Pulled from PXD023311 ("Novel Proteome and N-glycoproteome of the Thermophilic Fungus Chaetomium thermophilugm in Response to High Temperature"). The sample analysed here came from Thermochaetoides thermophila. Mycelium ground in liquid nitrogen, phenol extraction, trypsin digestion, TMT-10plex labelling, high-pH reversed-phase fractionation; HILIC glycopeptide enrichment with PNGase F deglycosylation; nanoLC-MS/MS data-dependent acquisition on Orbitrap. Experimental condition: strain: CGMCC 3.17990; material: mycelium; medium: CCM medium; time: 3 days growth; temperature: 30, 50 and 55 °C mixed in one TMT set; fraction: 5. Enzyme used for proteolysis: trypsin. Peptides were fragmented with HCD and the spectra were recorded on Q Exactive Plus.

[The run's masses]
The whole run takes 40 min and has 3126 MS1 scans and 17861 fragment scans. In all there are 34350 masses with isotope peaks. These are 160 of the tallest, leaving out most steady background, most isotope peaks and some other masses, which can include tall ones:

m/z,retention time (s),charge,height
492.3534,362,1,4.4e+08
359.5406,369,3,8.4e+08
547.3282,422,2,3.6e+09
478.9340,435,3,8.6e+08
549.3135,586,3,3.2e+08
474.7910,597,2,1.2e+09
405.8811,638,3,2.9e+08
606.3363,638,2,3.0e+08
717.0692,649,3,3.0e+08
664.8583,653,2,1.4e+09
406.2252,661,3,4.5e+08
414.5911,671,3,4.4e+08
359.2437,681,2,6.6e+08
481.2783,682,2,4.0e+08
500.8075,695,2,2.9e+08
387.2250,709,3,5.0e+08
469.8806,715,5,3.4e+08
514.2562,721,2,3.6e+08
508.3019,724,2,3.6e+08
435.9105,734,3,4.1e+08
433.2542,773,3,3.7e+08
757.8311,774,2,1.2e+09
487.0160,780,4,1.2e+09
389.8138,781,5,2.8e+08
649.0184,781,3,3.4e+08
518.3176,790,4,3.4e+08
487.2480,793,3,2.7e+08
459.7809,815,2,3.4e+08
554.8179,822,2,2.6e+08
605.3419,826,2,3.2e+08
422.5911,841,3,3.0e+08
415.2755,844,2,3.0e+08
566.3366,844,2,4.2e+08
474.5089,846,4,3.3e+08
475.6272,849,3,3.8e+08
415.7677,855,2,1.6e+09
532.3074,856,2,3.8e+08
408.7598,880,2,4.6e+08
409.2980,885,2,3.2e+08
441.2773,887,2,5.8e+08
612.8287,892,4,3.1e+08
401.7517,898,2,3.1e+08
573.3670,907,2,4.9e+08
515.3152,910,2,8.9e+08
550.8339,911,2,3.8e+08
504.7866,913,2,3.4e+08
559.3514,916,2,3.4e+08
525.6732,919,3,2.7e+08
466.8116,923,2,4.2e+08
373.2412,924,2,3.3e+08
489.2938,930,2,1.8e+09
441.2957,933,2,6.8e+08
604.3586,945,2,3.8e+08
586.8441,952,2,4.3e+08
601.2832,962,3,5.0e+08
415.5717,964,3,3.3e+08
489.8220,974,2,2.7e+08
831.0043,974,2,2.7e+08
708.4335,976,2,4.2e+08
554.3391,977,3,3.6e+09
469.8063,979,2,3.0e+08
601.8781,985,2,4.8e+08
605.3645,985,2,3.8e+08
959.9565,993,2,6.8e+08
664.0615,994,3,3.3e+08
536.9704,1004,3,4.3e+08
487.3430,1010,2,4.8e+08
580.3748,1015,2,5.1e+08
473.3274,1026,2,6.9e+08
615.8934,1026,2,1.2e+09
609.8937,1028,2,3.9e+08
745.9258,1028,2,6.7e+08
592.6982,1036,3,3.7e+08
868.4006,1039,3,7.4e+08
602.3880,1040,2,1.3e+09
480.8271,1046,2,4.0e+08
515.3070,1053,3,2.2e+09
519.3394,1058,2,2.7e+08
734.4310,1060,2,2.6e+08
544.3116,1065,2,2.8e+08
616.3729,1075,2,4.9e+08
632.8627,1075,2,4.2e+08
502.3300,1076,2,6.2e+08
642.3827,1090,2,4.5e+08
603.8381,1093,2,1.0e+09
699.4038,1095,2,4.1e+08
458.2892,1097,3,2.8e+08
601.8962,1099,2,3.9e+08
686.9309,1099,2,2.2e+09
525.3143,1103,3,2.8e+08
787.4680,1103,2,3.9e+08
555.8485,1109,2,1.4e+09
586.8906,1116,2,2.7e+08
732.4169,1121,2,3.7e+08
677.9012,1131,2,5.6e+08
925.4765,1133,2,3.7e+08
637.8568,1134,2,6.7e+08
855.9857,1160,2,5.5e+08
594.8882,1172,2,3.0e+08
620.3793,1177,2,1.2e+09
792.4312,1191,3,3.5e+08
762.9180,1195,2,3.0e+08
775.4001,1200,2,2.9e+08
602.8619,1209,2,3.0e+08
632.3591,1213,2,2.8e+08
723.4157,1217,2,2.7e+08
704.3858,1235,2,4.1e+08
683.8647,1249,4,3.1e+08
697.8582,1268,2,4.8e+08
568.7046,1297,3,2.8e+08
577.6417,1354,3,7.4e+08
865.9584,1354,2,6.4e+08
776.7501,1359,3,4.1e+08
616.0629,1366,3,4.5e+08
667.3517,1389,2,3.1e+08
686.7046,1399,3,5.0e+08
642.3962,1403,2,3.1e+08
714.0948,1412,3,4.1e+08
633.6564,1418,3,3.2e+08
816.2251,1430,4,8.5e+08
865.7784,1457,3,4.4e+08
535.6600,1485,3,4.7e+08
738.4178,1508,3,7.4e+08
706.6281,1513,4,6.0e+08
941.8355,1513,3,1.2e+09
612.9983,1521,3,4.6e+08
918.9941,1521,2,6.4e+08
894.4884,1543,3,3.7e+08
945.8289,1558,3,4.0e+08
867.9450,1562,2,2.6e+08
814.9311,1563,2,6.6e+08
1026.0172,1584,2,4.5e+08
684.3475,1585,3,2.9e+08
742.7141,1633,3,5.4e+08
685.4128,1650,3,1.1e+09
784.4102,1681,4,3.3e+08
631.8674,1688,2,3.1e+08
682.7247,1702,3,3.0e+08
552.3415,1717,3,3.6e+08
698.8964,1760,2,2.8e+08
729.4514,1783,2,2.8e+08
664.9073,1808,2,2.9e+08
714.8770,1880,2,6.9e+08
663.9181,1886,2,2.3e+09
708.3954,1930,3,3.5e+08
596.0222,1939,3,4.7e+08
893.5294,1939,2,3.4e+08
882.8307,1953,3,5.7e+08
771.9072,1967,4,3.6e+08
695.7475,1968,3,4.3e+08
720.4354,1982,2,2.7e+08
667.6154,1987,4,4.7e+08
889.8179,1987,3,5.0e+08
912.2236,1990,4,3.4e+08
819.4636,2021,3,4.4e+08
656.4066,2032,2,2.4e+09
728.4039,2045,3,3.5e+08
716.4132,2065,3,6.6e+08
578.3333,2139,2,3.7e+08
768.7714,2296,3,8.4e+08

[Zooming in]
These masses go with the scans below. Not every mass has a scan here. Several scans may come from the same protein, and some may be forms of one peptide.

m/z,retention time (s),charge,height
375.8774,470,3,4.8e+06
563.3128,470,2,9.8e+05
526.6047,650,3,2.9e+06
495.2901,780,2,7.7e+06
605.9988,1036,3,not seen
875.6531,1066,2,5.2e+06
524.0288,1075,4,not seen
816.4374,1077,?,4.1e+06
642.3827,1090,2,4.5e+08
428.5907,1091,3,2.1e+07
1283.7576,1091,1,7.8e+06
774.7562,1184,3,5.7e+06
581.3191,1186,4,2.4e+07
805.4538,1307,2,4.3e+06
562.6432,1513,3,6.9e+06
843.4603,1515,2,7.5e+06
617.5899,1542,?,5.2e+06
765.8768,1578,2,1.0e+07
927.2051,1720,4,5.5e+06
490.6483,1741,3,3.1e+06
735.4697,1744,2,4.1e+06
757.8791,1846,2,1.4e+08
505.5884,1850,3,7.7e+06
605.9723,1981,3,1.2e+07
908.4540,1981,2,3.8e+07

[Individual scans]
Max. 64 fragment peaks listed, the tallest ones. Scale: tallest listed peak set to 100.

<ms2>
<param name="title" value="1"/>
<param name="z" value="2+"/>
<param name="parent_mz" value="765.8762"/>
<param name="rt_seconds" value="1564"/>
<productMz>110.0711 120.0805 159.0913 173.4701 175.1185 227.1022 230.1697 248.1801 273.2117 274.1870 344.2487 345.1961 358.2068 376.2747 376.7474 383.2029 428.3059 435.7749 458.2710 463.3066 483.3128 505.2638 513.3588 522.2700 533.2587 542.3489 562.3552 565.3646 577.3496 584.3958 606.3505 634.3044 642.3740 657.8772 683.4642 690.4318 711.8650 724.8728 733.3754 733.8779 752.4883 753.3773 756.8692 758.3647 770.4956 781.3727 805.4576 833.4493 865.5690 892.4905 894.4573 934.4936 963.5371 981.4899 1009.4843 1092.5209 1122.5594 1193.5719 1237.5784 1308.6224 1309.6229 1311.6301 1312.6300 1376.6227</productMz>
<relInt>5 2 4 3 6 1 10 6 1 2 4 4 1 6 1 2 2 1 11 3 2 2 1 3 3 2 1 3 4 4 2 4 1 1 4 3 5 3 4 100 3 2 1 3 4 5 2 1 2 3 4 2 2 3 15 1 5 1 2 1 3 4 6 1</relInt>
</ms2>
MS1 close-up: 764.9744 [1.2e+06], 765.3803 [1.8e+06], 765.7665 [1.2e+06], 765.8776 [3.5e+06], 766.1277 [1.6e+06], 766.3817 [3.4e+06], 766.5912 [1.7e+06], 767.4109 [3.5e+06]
Peak annotations: 120.08 immonium F, 175.12 y_1, 230.17 whole tag, 274.19 y_2, 345.20 b_1, 358.21 y_3-NH3, 458.27 y_4-CH4SO, 505.26 a_3, 522.27 y_4, 533.26 b_3, 634.30 b_4, 733.88 prec-CH4SO++, 753.38 a_5, 756.87 prec-H2O++, 781.37 b_5, 833.45 y_7-CH4SO, 894.46 b_6, 934.49 y_8-CH4SO, 981.49 a_7, 1009.48 b_7, 1092.52 b_8-CH4SO, 1122.56 y_10-CH4SO, 1193.57 b_9-CH4SO
Rank 1: (tmt)-DGMTFLDM(ox)TVR
How sure: 99%

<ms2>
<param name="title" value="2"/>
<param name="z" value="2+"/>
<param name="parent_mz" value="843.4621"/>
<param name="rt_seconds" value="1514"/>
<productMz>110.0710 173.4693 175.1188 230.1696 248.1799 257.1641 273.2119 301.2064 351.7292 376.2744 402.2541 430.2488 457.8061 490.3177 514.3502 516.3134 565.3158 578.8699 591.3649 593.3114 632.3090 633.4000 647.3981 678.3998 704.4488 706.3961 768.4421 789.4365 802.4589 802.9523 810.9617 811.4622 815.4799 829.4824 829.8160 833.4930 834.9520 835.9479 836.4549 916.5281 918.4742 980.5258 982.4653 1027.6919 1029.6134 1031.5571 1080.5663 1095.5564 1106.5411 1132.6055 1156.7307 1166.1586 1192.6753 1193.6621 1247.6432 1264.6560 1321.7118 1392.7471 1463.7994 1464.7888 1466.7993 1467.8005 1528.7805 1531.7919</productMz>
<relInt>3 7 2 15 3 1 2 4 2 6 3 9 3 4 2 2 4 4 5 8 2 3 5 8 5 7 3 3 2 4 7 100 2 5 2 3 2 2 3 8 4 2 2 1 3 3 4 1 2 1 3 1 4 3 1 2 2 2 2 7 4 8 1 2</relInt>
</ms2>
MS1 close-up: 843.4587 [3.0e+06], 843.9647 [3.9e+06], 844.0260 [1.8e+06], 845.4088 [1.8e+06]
Peak annotations: 230.17 whole tag, 273.21 a_1, 301.21 b_1, 376.27 y_1, 402.25 a_2, 430.25 b_2, 490.32 y_2, 565.32 a_3, 591.36 y_3, 593.31 b_3, 678.40 a_4, 704.45 y_4, 706.40 b_4, 789.44 b_5-CH4SO, 811.46 prec-CH4SO++, 815.48 y_5-H2O, 833.49 y_5, 834.95 prec-NH3++, 916.53 y_6-CH4SO, 918.47 b_6-CH4SO, 980.53 y_6, 982.47 b_6, 1029.61 y_7-CH4SO, 1031.56 b_7-CH4SO, 1095.56 b_7, 1132.61 b_8-CH4SO, 1192.68 y_8-CH4SO, 1321.71 y_9-CH4SO
Rank 1: (tmt)-AEYIM(ox)ELTNK(tmt)
How sure: 99%

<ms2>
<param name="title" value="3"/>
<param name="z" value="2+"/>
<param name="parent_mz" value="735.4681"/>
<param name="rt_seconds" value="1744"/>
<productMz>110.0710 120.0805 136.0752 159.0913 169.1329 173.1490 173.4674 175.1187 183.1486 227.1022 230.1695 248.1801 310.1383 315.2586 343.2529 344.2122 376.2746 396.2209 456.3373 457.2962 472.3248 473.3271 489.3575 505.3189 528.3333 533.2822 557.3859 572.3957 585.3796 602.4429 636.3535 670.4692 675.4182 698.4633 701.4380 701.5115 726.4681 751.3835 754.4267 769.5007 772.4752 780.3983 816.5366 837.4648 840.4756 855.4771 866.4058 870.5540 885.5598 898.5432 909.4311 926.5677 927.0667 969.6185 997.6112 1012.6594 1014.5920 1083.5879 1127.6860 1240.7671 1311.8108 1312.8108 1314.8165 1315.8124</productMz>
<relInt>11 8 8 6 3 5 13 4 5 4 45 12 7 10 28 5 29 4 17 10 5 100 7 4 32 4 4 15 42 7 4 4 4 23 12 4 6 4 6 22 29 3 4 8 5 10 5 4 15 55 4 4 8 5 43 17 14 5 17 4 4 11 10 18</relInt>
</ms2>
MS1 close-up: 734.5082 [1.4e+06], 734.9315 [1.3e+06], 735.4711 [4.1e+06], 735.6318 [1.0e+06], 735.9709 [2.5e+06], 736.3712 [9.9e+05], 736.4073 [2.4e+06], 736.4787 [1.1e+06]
Peak annotations: 230.17 whole tag, 315.26 a_1, 343.25 b_1, 376.27 y_1, 456.34 b_2, 473.33 y_2, 557.39 a_3, 572.40 y_3, 585.38 b_3, 670.47 a_4, 698.46 b_4, 701.44 y_4, 726.47 prec-H2O++, 769.50 b_5, 772.48 y_5, 870.55 a_6, 885.56 y_6, 898.54 b_6, 969.62 a_7, 997.61 b_7, 1014.59 y_7, 1127.69 y_8
Rank 1: (tmt)-LLEIAQ(deam)VPK(tmt)
How sure: 99%

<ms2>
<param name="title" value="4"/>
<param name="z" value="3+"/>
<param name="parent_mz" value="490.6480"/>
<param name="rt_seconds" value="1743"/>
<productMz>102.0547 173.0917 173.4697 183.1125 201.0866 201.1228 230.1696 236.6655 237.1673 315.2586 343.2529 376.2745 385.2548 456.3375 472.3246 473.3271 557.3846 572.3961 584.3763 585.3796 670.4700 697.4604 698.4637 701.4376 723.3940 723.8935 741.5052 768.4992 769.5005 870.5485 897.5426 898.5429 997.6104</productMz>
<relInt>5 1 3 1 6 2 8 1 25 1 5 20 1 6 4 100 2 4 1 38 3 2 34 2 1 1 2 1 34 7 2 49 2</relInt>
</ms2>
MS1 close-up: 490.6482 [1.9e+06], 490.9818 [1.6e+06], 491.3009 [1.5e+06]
The same neutral mass as scan 3, at another charge and at about the same time. Shared peaks include that scan's b_4, b_5, b_6, b_7, y_1, y_2, y_3 and y_4.
Peak annotations: 102.05 immonium E, 173.09 internal-AQ(deam)-CO, 201.09 internal-AQ(deam), 230.17 whole tag, 237.17 y_2++, 315.26 a_1, 343.25 b_1, 376.27 y_1, 456.34 b_2, 473.33 y_2, 557.38 a_3, 572.40 y_3, 585.38 b_3, 670.47 a_4, 698.46 b_4, 701.44 y_4, 741.51 a_5, 769.50 b_5, 870.55 a_6, 898.54 b_6, 997.61 b_7
Rank 1: (tmt)-LLEIAQ(deam)VPK(tmt)
How sure: 99%

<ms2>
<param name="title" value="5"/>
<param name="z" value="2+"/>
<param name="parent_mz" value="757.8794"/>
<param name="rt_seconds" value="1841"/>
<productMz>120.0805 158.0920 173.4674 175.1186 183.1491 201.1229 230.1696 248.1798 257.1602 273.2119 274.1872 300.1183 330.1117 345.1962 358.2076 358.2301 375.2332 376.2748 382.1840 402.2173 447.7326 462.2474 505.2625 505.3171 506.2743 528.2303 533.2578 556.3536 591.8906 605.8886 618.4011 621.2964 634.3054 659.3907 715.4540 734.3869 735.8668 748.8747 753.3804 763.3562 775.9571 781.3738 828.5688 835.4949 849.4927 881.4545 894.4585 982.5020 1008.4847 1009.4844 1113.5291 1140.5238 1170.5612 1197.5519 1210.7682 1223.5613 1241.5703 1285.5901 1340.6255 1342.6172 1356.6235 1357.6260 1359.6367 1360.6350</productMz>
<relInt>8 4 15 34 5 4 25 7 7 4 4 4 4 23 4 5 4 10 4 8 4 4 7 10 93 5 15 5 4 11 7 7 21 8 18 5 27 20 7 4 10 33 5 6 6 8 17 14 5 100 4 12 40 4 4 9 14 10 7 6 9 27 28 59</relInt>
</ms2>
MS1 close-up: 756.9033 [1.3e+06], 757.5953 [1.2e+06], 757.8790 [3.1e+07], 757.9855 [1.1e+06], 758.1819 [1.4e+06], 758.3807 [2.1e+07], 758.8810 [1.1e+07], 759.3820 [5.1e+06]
Compared with scan 1, the neutral mass is about 15.99 Da lighter. Recurring here: that scan's b_1, b_3, b_4, b_5, b_6, b_7, y_1 and y_2. Moved by the same mass: scan 1's y_4 to 506.27.
Peak annotations: 120.08 immonium F, 158.09 y_1-NH3, 175.12 y_1, 201.12 internal-TV, 230.17 whole tag, 257.16 y_2-NH3, 274.19 y_2, 345.20 b_1, 358.21 y_3-NH3, 375.23 y_3, 402.22 b_2, 505.26 a_3, 506.27 y_4, 533.26 b_3, 621.30 y_5, 634.31 b_4, 734.39 y_6, 748.87 prec-H2O++, 753.38 a_5, 763.36 b_5-H2O, 781.37 b_5, 881.45 y_7, 894.46 b_6, 982.50 y_8, 1009.48 b_7, 1140.52 b_8, 1170.56 y_10, 1223.56 b_9-H2O, 1241.57 b_9
Rank 1: (tmt)-DGMTFLDMTVR
How sure: 99%

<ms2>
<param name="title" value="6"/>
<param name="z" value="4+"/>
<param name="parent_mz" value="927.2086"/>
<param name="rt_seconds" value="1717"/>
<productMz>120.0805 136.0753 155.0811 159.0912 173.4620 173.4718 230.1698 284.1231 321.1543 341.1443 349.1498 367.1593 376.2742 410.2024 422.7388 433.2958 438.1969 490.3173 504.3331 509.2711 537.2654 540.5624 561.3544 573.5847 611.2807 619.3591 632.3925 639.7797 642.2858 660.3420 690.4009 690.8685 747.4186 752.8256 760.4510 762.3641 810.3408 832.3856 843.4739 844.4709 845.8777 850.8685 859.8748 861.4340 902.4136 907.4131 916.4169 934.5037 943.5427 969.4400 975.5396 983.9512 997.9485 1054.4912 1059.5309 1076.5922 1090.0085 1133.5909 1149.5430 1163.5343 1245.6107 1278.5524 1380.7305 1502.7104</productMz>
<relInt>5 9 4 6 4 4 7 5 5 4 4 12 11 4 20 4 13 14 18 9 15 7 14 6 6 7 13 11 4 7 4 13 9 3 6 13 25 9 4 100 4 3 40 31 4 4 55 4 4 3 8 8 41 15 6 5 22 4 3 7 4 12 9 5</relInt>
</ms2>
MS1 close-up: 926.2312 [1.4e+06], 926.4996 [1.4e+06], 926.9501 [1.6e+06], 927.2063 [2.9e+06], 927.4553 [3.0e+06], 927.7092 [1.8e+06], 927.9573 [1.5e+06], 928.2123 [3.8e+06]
Peak annotations: 120.08 immonium F, 136.08 immonium Y, 155.08 internal-PG, 230.17 whole tag, 284.12 internal-PDA, 341.14 internal-GPDA, 367.16 internal-PGPD, 376.27 y_1, 422.74 y_7++, 438.20 internal-PGPDA, 504.33 y_3, 537.27 internal-PGPDAV, 540.56 b_13+++, 573.58 b_14+++, 611.28 b_15+++, 619.36 y_4, 639.78 b_10++, 660.34 b_4, 690.40 y_5, 690.87 y_13++, 747.42 y_6, 752.83 b_12++, 810.34 b_13++, 832.39 b_6, 844.47 y_7, 850.87 b_14-H2O++, 859.87 b_14++, 907.41 b_15-H2O++, 916.42 b_15++, 943.54 y_8, 969.44 b_7, 997.95 b_16++, 1054.49 b_17++, 1090.01 b_18++, 1163.53 b_9, 1278.55 b_10, 1380.73 y_13
Rank 1: (tmt)-ESVDGDHGHDPEDVLYIAFPGPDAVPGADGAK(tmt)
How sure: 99%

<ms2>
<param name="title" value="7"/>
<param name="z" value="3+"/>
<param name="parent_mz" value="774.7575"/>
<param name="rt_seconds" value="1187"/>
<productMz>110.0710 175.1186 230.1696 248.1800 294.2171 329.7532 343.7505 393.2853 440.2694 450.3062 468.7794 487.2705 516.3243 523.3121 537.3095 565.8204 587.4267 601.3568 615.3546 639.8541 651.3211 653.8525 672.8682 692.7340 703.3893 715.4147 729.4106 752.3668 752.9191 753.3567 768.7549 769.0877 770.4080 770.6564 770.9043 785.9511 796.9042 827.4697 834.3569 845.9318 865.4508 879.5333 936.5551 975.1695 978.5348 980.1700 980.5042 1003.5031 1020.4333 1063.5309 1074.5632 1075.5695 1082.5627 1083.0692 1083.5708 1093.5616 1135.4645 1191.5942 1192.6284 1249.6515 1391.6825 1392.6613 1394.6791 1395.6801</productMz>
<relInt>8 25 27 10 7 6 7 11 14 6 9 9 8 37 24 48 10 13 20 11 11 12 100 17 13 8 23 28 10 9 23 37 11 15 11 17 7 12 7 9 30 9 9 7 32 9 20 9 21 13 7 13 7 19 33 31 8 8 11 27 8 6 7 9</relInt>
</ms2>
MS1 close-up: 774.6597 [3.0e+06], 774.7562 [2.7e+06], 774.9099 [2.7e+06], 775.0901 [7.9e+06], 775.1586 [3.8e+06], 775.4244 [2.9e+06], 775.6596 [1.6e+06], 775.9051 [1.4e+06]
Peak annotations: 110.07 immonium H, 175.12 y_1, 230.17 whole tag, 294.22 b_1++, 440.27 b_3++, 468.78 b_4++, 537.31 b_5++, 565.82 b_6++, 587.43 b_1, 615.35 b_7++, 651.32 y_5, 672.87 b_8++, 729.41 b_9++, 752.37 y_6, 768.75 prec-H2O+++, 769.09 prec-NH3+++, 785.95 b_10++, 827.47 b_11-H2O++, 865.45 y_7, 879.53 b_3, 936.56 b_4, 978.53 y_8, 1093.56 y_9, 1192.63 y_10, 1249.65 y_11
Rank 1: (tmt)-K(tmt)YEGHGVDILTFNQSR
How sure: 99%
Likely co-fragmented peptide: (tmt)-EGAPSNFAPQFR (2+), giving 487.27 b_3, 1003.50 b_8, 1063.53 y_9, 1191.59 y_11

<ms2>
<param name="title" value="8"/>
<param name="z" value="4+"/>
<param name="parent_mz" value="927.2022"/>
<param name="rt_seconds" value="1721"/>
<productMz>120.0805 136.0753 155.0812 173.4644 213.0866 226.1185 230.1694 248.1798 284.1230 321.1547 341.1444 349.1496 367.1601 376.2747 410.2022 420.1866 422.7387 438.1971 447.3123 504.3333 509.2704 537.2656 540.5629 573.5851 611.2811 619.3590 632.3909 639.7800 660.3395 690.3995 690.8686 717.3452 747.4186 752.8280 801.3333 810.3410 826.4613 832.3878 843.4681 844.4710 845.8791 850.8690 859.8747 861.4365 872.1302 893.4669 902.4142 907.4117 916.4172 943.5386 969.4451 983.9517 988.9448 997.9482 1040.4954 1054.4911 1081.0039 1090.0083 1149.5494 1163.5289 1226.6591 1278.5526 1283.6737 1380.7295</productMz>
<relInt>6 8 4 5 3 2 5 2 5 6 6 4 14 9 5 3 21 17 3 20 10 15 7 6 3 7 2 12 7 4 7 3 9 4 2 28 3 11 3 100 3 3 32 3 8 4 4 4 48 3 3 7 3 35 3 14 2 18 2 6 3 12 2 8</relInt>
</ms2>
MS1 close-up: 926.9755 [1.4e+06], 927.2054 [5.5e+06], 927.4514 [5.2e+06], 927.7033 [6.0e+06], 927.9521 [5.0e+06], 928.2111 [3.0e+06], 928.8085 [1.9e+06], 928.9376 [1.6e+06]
Same precursor as scan 6 and at about the same time. Recurring here: that scan's y_4, y_5, y_6, y_7, y_7++, y_8, y_13 and y_13++.
Peak annotations: 120.08 immonium F, 136.08 immonium Y, 155.08 internal-PG, 213.09 internal-DP, 226.12 internal-PGA, 230.17 whole tag, 284.12 internal-PDA, 341.14 internal-GPDA, 367.16 internal-PGPD, 376.27 y_1, 422.74 y_7++, 438.20 internal-PGPDA, 447.31 y_2, 504.33 y_3, 537.27 internal-PGPDAV, 540.56 b_13+++, 573.59 b_14+++, 611.28 b_15+++, 619.36 y_4, 639.78 b_10++, 660.34 b_4, 690.40 y_5, 690.87 y_13++, 717.35 internal-PEDVLY, 747.42 y_6, 752.83 b_12++, 801.33 b_13-H2O++, 810.34 b_13++, 826.46 y_7-H2O, 832.39 b_6, 844.47 y_7, 850.87 b_14-H2O++, 859.87 b_14++, 907.41 b_15-H2O++, 916.42 b_15++, 943.54 y_8, 969.45 b_7, 988.94 b_16-H2O++, 997.95 b_16++, 1054.49 b_17++, 1081.00 b_18-H2O++, 1090.01 b_18++, 1163.53 b_9, 1226.66 y_11, 1278.55 b_10, 1283.67 y_12, 1380.73 y_13
Rank 1: (tmt)-ESVDGDHGHDPEDVLYIAFPGPDAVPGADGAK(tmt)
How sure: 99%

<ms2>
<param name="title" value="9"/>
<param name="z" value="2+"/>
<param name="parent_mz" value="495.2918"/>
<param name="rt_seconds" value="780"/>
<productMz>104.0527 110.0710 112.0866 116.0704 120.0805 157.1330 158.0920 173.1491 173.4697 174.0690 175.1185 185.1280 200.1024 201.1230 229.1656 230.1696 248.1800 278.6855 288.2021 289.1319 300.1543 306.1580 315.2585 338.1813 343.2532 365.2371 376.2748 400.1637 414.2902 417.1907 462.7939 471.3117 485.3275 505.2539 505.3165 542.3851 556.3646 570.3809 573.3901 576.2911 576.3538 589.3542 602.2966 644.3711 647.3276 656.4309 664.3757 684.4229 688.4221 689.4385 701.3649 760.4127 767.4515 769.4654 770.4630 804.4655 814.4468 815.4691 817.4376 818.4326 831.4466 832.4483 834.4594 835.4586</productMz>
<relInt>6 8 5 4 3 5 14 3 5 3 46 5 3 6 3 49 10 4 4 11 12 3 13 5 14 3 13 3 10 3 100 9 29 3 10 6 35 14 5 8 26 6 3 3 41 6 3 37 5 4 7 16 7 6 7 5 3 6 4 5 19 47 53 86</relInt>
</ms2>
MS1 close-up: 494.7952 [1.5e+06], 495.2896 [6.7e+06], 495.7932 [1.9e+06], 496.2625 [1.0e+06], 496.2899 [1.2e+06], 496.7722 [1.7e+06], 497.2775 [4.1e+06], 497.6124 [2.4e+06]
Peak annotations: 104.05 immonium M, 112.09 immonium R-NH3, 158.09 y_1-NH3, 175.12 y_1, 230.17 whole tag, 289.13 y_2-NH3, 306.16 y_2, 315.26 a_1, 343.25 b_1, 414.29 b_2, 417.19 y_3-NH3, 485.33 b_3, 505.25 y_4, 556.36 b_4, 576.29 y_5, 647.33 y_6, 656.43 a_5, 684.42 b_5, 815.47 b_6
Rank 1: (tmt)-IAAAQMR
How sure: 99%

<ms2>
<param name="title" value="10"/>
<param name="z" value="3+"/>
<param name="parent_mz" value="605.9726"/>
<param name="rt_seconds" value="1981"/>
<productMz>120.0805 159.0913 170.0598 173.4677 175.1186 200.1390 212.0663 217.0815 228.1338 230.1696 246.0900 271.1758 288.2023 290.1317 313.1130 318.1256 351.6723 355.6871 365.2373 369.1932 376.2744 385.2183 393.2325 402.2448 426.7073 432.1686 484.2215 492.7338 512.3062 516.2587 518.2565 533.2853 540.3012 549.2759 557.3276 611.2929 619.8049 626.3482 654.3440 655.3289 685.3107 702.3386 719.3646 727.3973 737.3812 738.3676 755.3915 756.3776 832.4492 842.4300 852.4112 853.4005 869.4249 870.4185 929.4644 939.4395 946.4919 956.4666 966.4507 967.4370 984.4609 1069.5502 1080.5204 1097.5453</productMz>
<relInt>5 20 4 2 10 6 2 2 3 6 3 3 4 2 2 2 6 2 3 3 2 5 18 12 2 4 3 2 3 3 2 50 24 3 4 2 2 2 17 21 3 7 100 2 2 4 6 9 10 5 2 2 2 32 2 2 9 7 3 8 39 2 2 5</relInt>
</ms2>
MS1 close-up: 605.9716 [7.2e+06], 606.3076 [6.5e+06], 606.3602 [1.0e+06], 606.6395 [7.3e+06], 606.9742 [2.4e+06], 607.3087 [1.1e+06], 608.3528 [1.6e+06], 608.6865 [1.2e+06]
Peak annotations: 120.08 immonium F, 159.09 immonium W, 175.12 y_1, 200.14 internal-NI-CO, 217.08 internal-TN(deam), 228.13 internal-NI, 230.17 whole tag, 246.09 internal-MN, 271.18 y_2-NH3, 288.20 y_2, 290.13 internal-WM-CO, 318.13 internal-WM, 351.67 y_5-NH3++, 365.24 a_1, 385.22 y_3-NH3, 393.23 b_1, 402.24 y_3, 432.17 internal-WMN, 512.31 a_2, 516.26 y_4-NH3, 533.29 y_4, 540.30 b_2, 626.35 a_3, 654.34 b_3, 702.34 y_5-NH3, 719.36 y_5, 727.40 a_4, 737.38 b_4-H2O, 738.37 b_4-NH3, 755.39 b_4, 832.45 y_6, 852.41 b_5-H2O, 870.42 b_5, 929.46 y_7-NH3, 946.49 y_7, 956.47 a_6, 966.45 b_6-H2O, 967.44 b_6-NH3, 984.46 b_6, 1069.55 a_7, 1080.52 b_7-NH3, 1097.55 b_7
Rank 1: (tmt)-YFNTN(deam)NIWMNLR
How sure: 75%
Also possible: (tmt)-YFN(deam)TNNIWMNLR (confidence 20%)

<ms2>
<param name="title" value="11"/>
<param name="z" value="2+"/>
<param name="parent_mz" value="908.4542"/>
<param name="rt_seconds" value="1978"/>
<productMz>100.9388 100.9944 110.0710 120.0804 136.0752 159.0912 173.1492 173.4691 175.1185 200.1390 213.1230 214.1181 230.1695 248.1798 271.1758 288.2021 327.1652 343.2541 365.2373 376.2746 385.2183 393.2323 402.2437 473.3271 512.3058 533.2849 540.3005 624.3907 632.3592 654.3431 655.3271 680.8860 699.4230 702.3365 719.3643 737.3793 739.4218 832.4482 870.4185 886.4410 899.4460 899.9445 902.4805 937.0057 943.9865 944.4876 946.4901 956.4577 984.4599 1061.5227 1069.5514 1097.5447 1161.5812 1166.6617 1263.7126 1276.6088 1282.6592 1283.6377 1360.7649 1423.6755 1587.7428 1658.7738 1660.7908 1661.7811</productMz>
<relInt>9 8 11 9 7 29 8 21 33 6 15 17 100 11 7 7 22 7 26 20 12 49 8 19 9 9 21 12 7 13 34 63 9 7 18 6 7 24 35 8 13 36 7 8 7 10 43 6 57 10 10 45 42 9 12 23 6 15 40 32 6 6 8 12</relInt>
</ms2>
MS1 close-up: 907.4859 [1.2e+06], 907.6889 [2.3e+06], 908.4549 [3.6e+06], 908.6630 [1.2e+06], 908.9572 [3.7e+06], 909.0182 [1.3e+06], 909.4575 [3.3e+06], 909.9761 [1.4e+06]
Peak annotations: 120.08 immonium F, 136.08 immonium Y, 159.09 immonium W, 175.12 y_1, 230.17 whole tag, 271.18 y_2-NH3, 288.20 y_2, 365.24 a_1, 385.22 y_3-NH3, 393.23 b_1, 402.24 y_3, 512.31 a_2, 533.28 y_4, 540.30 b_2, 654.34 b_3, 702.34 y_5-NH3, 719.36 y_5, 737.38 b_4-H2O, 832.45 y_6, 870.42 b_5, 899.45 prec-H2O++, 899.94 prec-NH3++, 946.49 y_7, 984.46 b_6, 1061.52 y_8, 1069.55 a_7, 1097.54 b_7, 1276.61 y_10, 1423.68 y_11
Rank 1: (tmt)-YFNTN(deam)NIWMNLR
How sure: 90%
Also possible: (tmt)-YFN(deam)TNNIWMNLR (confidence 5%)

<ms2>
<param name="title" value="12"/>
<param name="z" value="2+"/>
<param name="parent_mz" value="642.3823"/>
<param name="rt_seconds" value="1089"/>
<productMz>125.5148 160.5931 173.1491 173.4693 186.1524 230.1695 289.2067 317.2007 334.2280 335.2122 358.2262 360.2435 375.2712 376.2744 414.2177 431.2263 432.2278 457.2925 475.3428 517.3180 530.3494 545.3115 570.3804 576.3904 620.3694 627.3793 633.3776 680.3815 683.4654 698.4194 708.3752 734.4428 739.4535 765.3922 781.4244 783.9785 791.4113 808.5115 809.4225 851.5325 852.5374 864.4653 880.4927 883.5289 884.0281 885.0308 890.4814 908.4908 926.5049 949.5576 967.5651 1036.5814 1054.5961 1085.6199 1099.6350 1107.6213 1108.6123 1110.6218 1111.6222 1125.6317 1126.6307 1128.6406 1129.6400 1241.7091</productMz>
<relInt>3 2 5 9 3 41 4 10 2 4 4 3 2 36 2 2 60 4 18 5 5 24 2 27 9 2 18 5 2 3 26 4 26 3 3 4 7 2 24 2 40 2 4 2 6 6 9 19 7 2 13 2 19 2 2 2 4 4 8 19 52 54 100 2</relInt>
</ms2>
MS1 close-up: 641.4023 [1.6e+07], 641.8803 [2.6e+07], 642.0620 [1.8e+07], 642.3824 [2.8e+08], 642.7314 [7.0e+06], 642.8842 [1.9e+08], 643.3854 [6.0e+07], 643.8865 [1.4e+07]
Peak annotations: 230.17 whole tag, 289.21 a_1, 317.20 b_1, 376.27 y_1, 414.22 b_2-H2O, 432.23 b_2, 475.34 y_2, 517.32 a_3, 545.31 b_3, 576.39 y_3, 633.38 prec-H2O++, 680.38 a_4, 708.38 b_4, 739.45 y_4, 781.42 a_5, 791.41 b_5-H2O, 809.42 b_5, 852.54 y_5, 880.49 a_6, 890.48 b_6-H2O, 908.49 b_6, 949.56 y_6-H2O, 967.57 y_6
Rank 1: (tmt)-SDLYTVK(tmt)
How sure: 99%
Likely co-fragmented peptide: (tmt)-QVILAAGEGVARPGK(tmt) (3+), giving 457.29 b_2, 530.35 y_3, 570.38 b_3, 683.47 b_4, 1099.64 y_9, 1241.71 y_11

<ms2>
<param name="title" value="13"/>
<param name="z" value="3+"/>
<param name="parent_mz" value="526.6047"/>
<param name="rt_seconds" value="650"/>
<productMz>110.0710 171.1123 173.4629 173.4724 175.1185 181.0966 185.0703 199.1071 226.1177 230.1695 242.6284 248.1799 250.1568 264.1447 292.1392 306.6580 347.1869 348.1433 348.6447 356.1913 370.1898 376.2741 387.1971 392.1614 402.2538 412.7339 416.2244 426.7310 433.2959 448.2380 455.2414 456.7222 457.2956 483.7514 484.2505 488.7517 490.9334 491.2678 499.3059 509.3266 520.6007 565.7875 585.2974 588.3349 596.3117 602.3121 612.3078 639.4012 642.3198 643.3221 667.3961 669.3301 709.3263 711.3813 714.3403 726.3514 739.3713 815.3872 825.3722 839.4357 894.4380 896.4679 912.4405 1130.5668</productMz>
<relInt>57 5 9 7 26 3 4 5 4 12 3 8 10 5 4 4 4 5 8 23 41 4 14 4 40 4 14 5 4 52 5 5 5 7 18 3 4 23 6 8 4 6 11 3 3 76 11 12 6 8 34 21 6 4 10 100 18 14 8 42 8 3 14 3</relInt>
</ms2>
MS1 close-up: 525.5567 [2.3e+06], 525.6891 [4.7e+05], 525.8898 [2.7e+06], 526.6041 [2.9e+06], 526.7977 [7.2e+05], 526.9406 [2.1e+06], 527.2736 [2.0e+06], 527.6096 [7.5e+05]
Peak annotations: 110.07 immonium H, 171.11 internal-LG, 175.12 y_1, 226.12 internal-PQ, 230.17 whole tag, 292.14 internal-PGH, 306.66 y_5++, 370.19 b_4++, 387.20 y_3, 426.73 b_5++, 448.24 b_1, 455.24 b_6++, 483.75 b_7++, 488.75 y_9++, 520.60 prec-H2O+++, 565.79 y_11++, 596.31 b_9++, 602.31 b_3, 612.31 y_5, 669.33 y_6, 709.33 y_7-NH3, 726.35 y_7, 739.37 b_4, 839.44 y_8, 1130.57 y_11
Rank 1: (tmt)-W(diox)PGHLGGPQPDR
How sure: 90%

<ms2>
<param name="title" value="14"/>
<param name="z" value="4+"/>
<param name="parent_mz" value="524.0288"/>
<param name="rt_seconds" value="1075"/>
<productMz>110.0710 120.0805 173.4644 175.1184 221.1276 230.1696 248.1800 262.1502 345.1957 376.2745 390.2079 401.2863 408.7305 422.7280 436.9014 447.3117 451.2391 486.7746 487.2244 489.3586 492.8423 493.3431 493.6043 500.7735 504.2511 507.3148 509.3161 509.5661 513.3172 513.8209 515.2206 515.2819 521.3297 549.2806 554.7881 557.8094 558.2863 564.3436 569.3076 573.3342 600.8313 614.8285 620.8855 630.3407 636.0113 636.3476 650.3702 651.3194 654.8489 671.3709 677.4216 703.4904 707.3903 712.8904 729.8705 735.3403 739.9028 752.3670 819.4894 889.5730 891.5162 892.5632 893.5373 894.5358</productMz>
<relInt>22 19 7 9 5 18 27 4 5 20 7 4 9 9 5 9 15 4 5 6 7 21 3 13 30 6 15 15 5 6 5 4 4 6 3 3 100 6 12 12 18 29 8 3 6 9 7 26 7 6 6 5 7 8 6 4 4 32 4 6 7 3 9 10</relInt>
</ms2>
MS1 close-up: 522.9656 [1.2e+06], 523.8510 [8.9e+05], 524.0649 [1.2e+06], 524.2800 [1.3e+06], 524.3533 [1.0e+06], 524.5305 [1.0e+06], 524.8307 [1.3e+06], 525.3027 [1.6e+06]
Relative to scan 7, the neutral mass is about 229.16 Da lighter. Shared peaks include that scan's y_1, y_5 and y_6. Shifted by that mass, divided by the ion's charge: scan 7's b_3 to 650.37, b_4 to 707.39, b_5++ to 422.73, b_6++ to 451.24, b_7++ to 500.77.
Peak annotations: 110.07 immonium H, 120.08 immonium F, 175.12 y_1, 230.17 whole tag, 262.15 y_2, 345.20 b_4-H2O++, 390.21 y_3, 422.73 b_5++, 451.24 b_6++, 487.22 y_4-NH3, 500.77 b_7++, 504.25 y_4, 521.33 b_2, 549.28 b_8-H2O++, 558.29 b_8++, 614.83 b_9++, 650.37 b_3, 651.32 y_5, 671.37 b_10++, 707.39 b_4, 712.89 b_11-H2O++, 735.34 y_6-NH3, 752.37 y_6
Rank 1: K(tmt)YEGHGVDILTFNQSR
How sure: 70%
Also possible: (tmt)-KYEGHGVDILTFNQSR (confidence 25%)

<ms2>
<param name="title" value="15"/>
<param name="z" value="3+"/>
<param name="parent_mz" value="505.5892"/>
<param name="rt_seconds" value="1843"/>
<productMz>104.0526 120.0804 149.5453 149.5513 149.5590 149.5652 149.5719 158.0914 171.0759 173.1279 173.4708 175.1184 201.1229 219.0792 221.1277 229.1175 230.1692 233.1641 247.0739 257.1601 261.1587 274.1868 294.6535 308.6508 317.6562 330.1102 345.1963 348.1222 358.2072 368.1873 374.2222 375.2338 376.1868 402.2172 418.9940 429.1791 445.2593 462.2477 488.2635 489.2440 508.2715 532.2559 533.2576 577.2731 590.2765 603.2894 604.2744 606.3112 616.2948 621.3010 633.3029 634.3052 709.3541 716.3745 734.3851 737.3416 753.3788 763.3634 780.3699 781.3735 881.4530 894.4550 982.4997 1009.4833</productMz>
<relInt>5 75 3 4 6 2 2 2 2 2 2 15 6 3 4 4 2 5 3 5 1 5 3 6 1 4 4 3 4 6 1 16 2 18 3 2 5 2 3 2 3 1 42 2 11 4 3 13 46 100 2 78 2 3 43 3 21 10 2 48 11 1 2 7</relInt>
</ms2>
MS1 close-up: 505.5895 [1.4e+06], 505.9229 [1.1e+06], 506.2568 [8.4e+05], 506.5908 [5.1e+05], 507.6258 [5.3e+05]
Same neutral mass as scan 5, at another charge and at about the same time. The peaks in common include that scan's b_7, y_1, y_2, y_3, y_5, y_6, y_7 and y_8.
Peak annotations: 104.05 immonium M, 120.08 immonium F, 158.09 y_1-NH3, 173.13 internal-TV-CO, 175.12 y_1, 201.12 internal-TV, 219.08 internal-DM-CO, 229.12 internal-LD, 230.17 whole tag, 233.16 internal-FL-CO, 247.07 internal-DM, 257.16 y_2-NH3, 261.16 internal-FL, 274.19 y_2, 330.11 internal-DMT-H2O, 345.20 b_1, 348.12 internal-DMT, 358.21 y_3-NH3, 374.22 a_2, 375.23 y_3, 376.19 internal-FLD, 402.22 b_2, 488.26 y_4-H2O, 489.24 y_4-NH3, 533.26 b_3, 577.27 y_10-NH3++, 603.29 y_5-H2O, 604.27 y_5-NH3, 606.31 a_4, 616.29 b_4-H2O, 621.30 y_5, 634.31 b_4, 716.37 y_6-H2O, 734.39 y_6, 753.38 a_5, 763.36 b_5-H2O, 781.37 b_5, 881.45 y_7, 894.46 b_6, 982.50 y_8, 1009.48 b_7
Rank 1: (tmt)-DGMTFLDMTVR
How sure: 99%

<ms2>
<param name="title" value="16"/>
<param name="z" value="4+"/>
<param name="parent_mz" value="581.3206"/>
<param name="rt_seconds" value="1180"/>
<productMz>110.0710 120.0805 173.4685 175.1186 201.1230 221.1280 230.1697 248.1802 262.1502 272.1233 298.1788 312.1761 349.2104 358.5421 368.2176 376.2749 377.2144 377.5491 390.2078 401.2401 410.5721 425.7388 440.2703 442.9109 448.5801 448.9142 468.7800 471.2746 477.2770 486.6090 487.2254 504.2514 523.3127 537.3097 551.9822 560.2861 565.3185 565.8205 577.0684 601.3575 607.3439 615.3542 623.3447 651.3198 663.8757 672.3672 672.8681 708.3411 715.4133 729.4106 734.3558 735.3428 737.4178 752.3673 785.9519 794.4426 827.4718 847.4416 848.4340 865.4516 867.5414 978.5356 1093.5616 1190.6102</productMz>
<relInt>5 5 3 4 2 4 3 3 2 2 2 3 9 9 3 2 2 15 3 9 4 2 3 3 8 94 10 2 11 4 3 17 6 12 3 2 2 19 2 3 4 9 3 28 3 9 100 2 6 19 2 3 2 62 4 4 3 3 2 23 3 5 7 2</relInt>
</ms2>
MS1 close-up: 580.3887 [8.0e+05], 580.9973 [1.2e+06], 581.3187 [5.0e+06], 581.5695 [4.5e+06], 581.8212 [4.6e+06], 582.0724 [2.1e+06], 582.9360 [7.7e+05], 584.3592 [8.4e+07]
The same neutral mass as scan 7, at another charge and at about the same time. Shared peaks include scan 7's b_9++, b_10++, y_1, y_5, y_6, y_7, y_8 and y_9.
Peak annotations: 110.07 immonium H, 120.08 immonium F, 175.12 y_1, 230.17 whole tag, 262.15 y_2, 272.12 internal-GVD, 358.54 b_5+++, 377.55 b_6+++, 390.21 y_3, 410.57 b_7+++, 440.27 b_3++, 448.91 b_8+++, 468.78 b_4++, 486.61 b_9+++, 487.23 y_4-NH3, 504.25 y_4, 537.31 b_5++, 565.82 b_6++, 577.07 prec-NH3++++, 615.35 b_7++, 651.32 y_5, 672.87 b_8++, 729.41 b_9++, 734.36 y_6-H2O, 735.34 y_6-NH3, 752.37 y_6, 785.95 b_10++, 827.47 b_11-H2O++, 847.44 y_7-H2O, 865.45 y_7, 978.54 y_8, 1093.56 y_9
Rank 1: (tmt)-K(tmt)YEGHGVDILTFNQSR
How sure: 99%

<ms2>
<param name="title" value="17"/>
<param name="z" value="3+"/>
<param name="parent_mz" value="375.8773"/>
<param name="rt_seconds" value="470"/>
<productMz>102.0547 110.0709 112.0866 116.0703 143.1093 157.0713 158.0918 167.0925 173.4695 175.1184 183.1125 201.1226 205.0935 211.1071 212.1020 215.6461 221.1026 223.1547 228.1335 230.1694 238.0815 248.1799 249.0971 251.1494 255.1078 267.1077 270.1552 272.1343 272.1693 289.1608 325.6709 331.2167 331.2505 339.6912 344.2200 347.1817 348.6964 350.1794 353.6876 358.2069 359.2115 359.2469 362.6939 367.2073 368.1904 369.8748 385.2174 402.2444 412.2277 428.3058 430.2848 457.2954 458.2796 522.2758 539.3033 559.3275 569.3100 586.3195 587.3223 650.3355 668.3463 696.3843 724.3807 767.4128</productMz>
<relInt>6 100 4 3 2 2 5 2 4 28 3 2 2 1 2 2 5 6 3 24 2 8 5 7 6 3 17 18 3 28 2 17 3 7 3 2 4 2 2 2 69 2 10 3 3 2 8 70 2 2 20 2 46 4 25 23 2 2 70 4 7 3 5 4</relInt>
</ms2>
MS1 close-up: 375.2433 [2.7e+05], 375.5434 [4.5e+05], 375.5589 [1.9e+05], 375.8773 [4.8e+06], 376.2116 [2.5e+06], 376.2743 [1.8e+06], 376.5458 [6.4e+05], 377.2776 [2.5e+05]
Peak annotations: 102.05 immonium E, 110.07 immonium H, 112.09 immonium R-NH3, 158.09 y_1-NH3, 175.12 y_1, 223.15 internal-HL-CO, 228.13 internal-LN, 230.17 whole tag, 249.10 internal-EH-H2O, 251.15 internal-HL, 267.11 internal-EH, 270.16 y_4++, 272.13 y_2-NH3, 289.16 y_2, 325.67 y_5-H2O++, 331.22 a_1, 353.69 b_4-H2O++, 359.21 b_1, 362.69 b_4++, 369.87 prec-H2O+++, 385.22 y_3-NH3, 402.24 y_3, 430.28 a_2, 458.28 b_2, 522.28 y_4-NH3, 539.30 y_4, 559.33 a_3, 569.31 b_3-H2O, 587.32 b_3, 650.34 y_5-H2O, 668.35 y_5, 696.38 a_4, 724.38 b_4, 767.41 y_6
Rank 1: (tmt)-Q(deam)VEHLNR
How sure: 99%

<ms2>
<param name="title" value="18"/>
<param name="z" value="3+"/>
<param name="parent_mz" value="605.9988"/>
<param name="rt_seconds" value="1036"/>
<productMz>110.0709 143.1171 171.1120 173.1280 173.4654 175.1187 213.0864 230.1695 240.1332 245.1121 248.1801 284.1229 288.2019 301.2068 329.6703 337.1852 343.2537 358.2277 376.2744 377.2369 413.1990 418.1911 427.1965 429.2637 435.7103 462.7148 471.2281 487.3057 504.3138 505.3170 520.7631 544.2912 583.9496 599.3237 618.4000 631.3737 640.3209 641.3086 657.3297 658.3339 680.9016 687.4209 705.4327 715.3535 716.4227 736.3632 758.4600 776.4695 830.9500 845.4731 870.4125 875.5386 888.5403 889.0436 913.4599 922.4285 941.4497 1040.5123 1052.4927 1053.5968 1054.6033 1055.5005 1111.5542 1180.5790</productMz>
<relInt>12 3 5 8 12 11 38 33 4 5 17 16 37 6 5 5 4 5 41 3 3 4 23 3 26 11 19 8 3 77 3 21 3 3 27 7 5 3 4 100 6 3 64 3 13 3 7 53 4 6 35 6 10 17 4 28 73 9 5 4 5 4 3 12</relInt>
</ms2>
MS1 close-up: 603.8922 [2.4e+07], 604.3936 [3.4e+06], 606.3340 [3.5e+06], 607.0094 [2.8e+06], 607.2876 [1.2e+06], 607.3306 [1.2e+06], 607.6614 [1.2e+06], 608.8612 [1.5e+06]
Peak annotations: 143.12 internal-AV-CO, 171.11 internal-AV, 213.09 internal-PD, 230.17 whole tag, 284.12 internal-PDA, 358.23 b_1, 376.27 y_1, 429.26 b_2, 487.31 y_2-H2O, 505.32 y_2, 544.29 b_3, 618.40 y_3, 640.32 b_4-H2O, 641.31 b_4-NH3, 658.33 b_4, 687.42 y_4-H2O, 705.43 y_4, 758.46 y_5-H2O, 776.47 y_5, 870.41 b_6, 875.54 y_6, 913.46 a_7, 941.45 b_7, 1040.51 b_8, 1111.55 b_9, 1180.58 b_10-H2O
Rank 1: (tmt)-QADNPDAVASIEK(tmt)
How sure: 99%

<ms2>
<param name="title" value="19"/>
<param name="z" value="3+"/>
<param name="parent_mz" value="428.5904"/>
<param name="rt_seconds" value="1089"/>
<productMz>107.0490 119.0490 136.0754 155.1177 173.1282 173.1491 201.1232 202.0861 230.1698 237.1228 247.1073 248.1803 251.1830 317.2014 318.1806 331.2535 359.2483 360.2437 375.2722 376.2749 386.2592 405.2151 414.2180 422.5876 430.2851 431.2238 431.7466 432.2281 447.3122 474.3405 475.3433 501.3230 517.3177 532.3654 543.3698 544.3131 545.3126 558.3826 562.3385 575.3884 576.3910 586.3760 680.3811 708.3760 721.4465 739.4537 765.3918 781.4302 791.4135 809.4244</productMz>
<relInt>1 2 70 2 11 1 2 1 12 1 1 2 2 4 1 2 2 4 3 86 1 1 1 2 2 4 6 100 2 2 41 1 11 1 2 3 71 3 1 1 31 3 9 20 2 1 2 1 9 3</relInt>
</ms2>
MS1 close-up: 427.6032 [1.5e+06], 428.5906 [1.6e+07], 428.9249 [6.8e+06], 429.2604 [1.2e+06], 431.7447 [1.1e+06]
The same neutral mass as scan 12, in a different charge state and at about the same time. Recurring here: that scan's b_2, b_3, b_4, b_5, y_1, y_2, y_3 and y_4.
Peak annotations: 136.08 immonium Y, 173.13 internal-TV-CO, 201.12 internal-TV, 230.17 whole tag, 317.20 b_1, 359.25 y_1-NH3, 376.27 y_1, 414.22 b_2-H2O, 422.59 prec-H2O+++, 432.23 b_2, 475.34 y_2, 517.32 a_3, 545.31 b_3, 558.38 y_3-H2O, 576.39 y_3, 680.38 a_4, 708.38 b_4, 721.45 y_4-H2O, 739.45 y_4, 781.43 a_5, 791.41 b_5-H2O, 809.42 b_5
Rank 1: (tmt)-SDLYTVK(tmt)
How sure: 99%

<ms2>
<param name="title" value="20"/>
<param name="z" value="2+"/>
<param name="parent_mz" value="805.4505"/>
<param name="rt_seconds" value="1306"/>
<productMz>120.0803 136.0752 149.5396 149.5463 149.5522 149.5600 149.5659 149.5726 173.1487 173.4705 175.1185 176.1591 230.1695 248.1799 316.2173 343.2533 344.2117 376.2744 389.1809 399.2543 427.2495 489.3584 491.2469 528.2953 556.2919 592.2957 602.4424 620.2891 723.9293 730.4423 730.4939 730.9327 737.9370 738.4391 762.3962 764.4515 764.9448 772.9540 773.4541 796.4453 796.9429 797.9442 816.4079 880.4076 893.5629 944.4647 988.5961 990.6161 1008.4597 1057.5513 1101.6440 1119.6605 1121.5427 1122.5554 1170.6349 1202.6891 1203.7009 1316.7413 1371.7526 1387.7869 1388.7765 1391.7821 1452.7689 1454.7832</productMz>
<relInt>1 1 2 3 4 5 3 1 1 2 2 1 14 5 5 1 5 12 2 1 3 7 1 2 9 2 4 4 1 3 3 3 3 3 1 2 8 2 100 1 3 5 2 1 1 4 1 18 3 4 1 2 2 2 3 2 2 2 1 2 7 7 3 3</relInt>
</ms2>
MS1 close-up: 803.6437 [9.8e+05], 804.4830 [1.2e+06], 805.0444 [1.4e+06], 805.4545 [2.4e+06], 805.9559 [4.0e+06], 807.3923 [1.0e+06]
Peak annotations: 136.08 immonium Y, 230.17 whole tag, 316.22 a_1, 344.21 b_1, 376.27 y_1, 389.18 internal-PYQ, 427.25 b_2-CH4SO, 489.36 y_2, 491.25 b_2, 556.29 b_3-CH4SO, 592.30 a_3, 602.44 y_3, 620.29 b_3, 730.49 y_4, 773.45 prec-CH4SO++, 796.45 prec-H2O++, 796.94 prec-NH3++, 816.41 b_5-CH4SO, 880.41 b_5, 893.56 y_5, 944.46 b_6-CH4SO, 990.62 y_6, 1008.46 b_6, 1057.55 b_7-CH4SO, 1101.64 y_7-H2O, 1119.66 y_7, 1121.54 b_7, 1122.56 b_7 iso1, 1170.63 b_8-CH4SO, 1202.69 y_8-CH4SO, 1203.70 y_8-CH4SO iso1
Rank 1: (tmt)-NM(ox)EPYQILK(tmt)
How sure: 99%

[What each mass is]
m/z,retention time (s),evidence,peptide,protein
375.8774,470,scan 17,(tmt)-Q(deam)VEHLNR,UTP--glucose-1-phosphate uridylyltransferase (G0SBJ0)
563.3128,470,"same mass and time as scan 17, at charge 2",(tmt)-Q(deam)VEHLNR,UTP--glucose-1-phosphate uridylyltransferase (G0SBJ0)
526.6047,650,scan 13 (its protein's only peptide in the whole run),(tmt)-W(diox)PGHLGGPQPDR,D-isomer specific 2-hydroxyacid dehydrogenase NAD-binding domain-containing protein (G0SEP8) (rests on one peptide)
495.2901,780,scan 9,(tmt)-IAAAQMR,UTP--glucose-1-phosphate uridylyltransferase (G0SBJ0)
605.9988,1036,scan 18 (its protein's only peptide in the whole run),(tmt)-QADNPDAVASIEK(tmt),COP9 signalosome complex subunit 2 (G0RZ03) (rests on one peptide)
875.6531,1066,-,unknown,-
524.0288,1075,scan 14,K(tmt)YEGHGVDILTFNQSR (site uncertain),UTP--glucose-1-phosphate uridylyltransferase (G0SBJ0)
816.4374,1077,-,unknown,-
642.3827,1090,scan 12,(tmt)-SDLYTVK(tmt),UTP--glucose-1-phosphate uridylyltransferase (G0SBJ0)
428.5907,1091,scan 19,(tmt)-SDLYTVK(tmt),UTP--glucose-1-phosphate uridylyltransferase (G0SBJ0)
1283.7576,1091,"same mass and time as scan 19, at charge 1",(tmt)-SDLYTVK(tmt),UTP--glucose-1-phosphate uridylyltransferase (G0SBJ0)
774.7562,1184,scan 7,(tmt)-K(tmt)YEGHGVDILTFNQSR,UTP--glucose-1-phosphate uridylyltransferase (G0SBJ0)
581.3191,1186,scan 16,(tmt)-K(tmt)YEGHGVDILTFNQSR,UTP--glucose-1-phosphate uridylyltransferase (G0SBJ0)
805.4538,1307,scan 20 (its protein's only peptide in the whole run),(tmt)-NM(ox)EPYQILK(tmt),Large ribosomal subunit protein mL43 (G0S614) (rests on one peptide)
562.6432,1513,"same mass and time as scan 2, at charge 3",(tmt)-AEYIM(ox)ELTNK(tmt),UTP--glucose-1-phosphate uridylyltransferase (G0SBJ0)
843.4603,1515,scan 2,(tmt)-AEYIM(ox)ELTNK(tmt),UTP--glucose-1-phosphate uridylyltransferase (G0SBJ0)
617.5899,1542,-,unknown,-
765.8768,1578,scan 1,(tmt)-DGMTFLDM(ox)TVR,UTP--glucose-1-phosphate uridylyltransferase (G0SBJ0)
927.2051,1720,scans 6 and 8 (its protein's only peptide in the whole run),(tmt)-ESVDGDHGHDPEDVLYIAFPGPDAVPGADGAK(tmt),Endo-chitosanase (G0S7C3) (rests on one peptide)
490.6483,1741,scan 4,(tmt)-LLEIAQ(deam)VPK(tmt),UTP--glucose-1-phosphate uridylyltransferase (G0SBJ0)
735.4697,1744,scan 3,(tmt)-LLEIAQ(deam)VPK(tmt),UTP--glucose-1-phosphate uridylyltransferase (G0SBJ0)
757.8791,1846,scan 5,(tmt)-DGMTFLDMTVR,UTP--glucose-1-phosphate uridylyltransferase (G0SBJ0)
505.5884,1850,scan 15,(tmt)-DGMTFLDMTVR,UTP--glucose-1-phosphate uridylyltransferase (G0SBJ0)
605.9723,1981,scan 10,(tmt)-YFNTN(deam)NIWMNLR (site uncertain),UTP--glucose-1-phosphate uridylyltransferase (G0SBJ0)
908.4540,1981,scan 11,(tmt)-YFNTN(deam)NIWMNLR (site uncertain),UTP--glucose-1-phosphate uridylyltransferase (G0SBJ0)

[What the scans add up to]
- Scans 1, 2, 3, 4, 5, 7, 9, 10, 11, 12, 14, 15, 16, 17 and 19: 8 peptides of UTP--glucose-1-phosphate uridylyltransferase (CTHT_0053750, G0SBJ0, Chaetomium thermophilum). These scans cover residues 124-130, 230-247, 273-288, 365-374, 393-401, 415-426 and 501-507 of its 602 residues.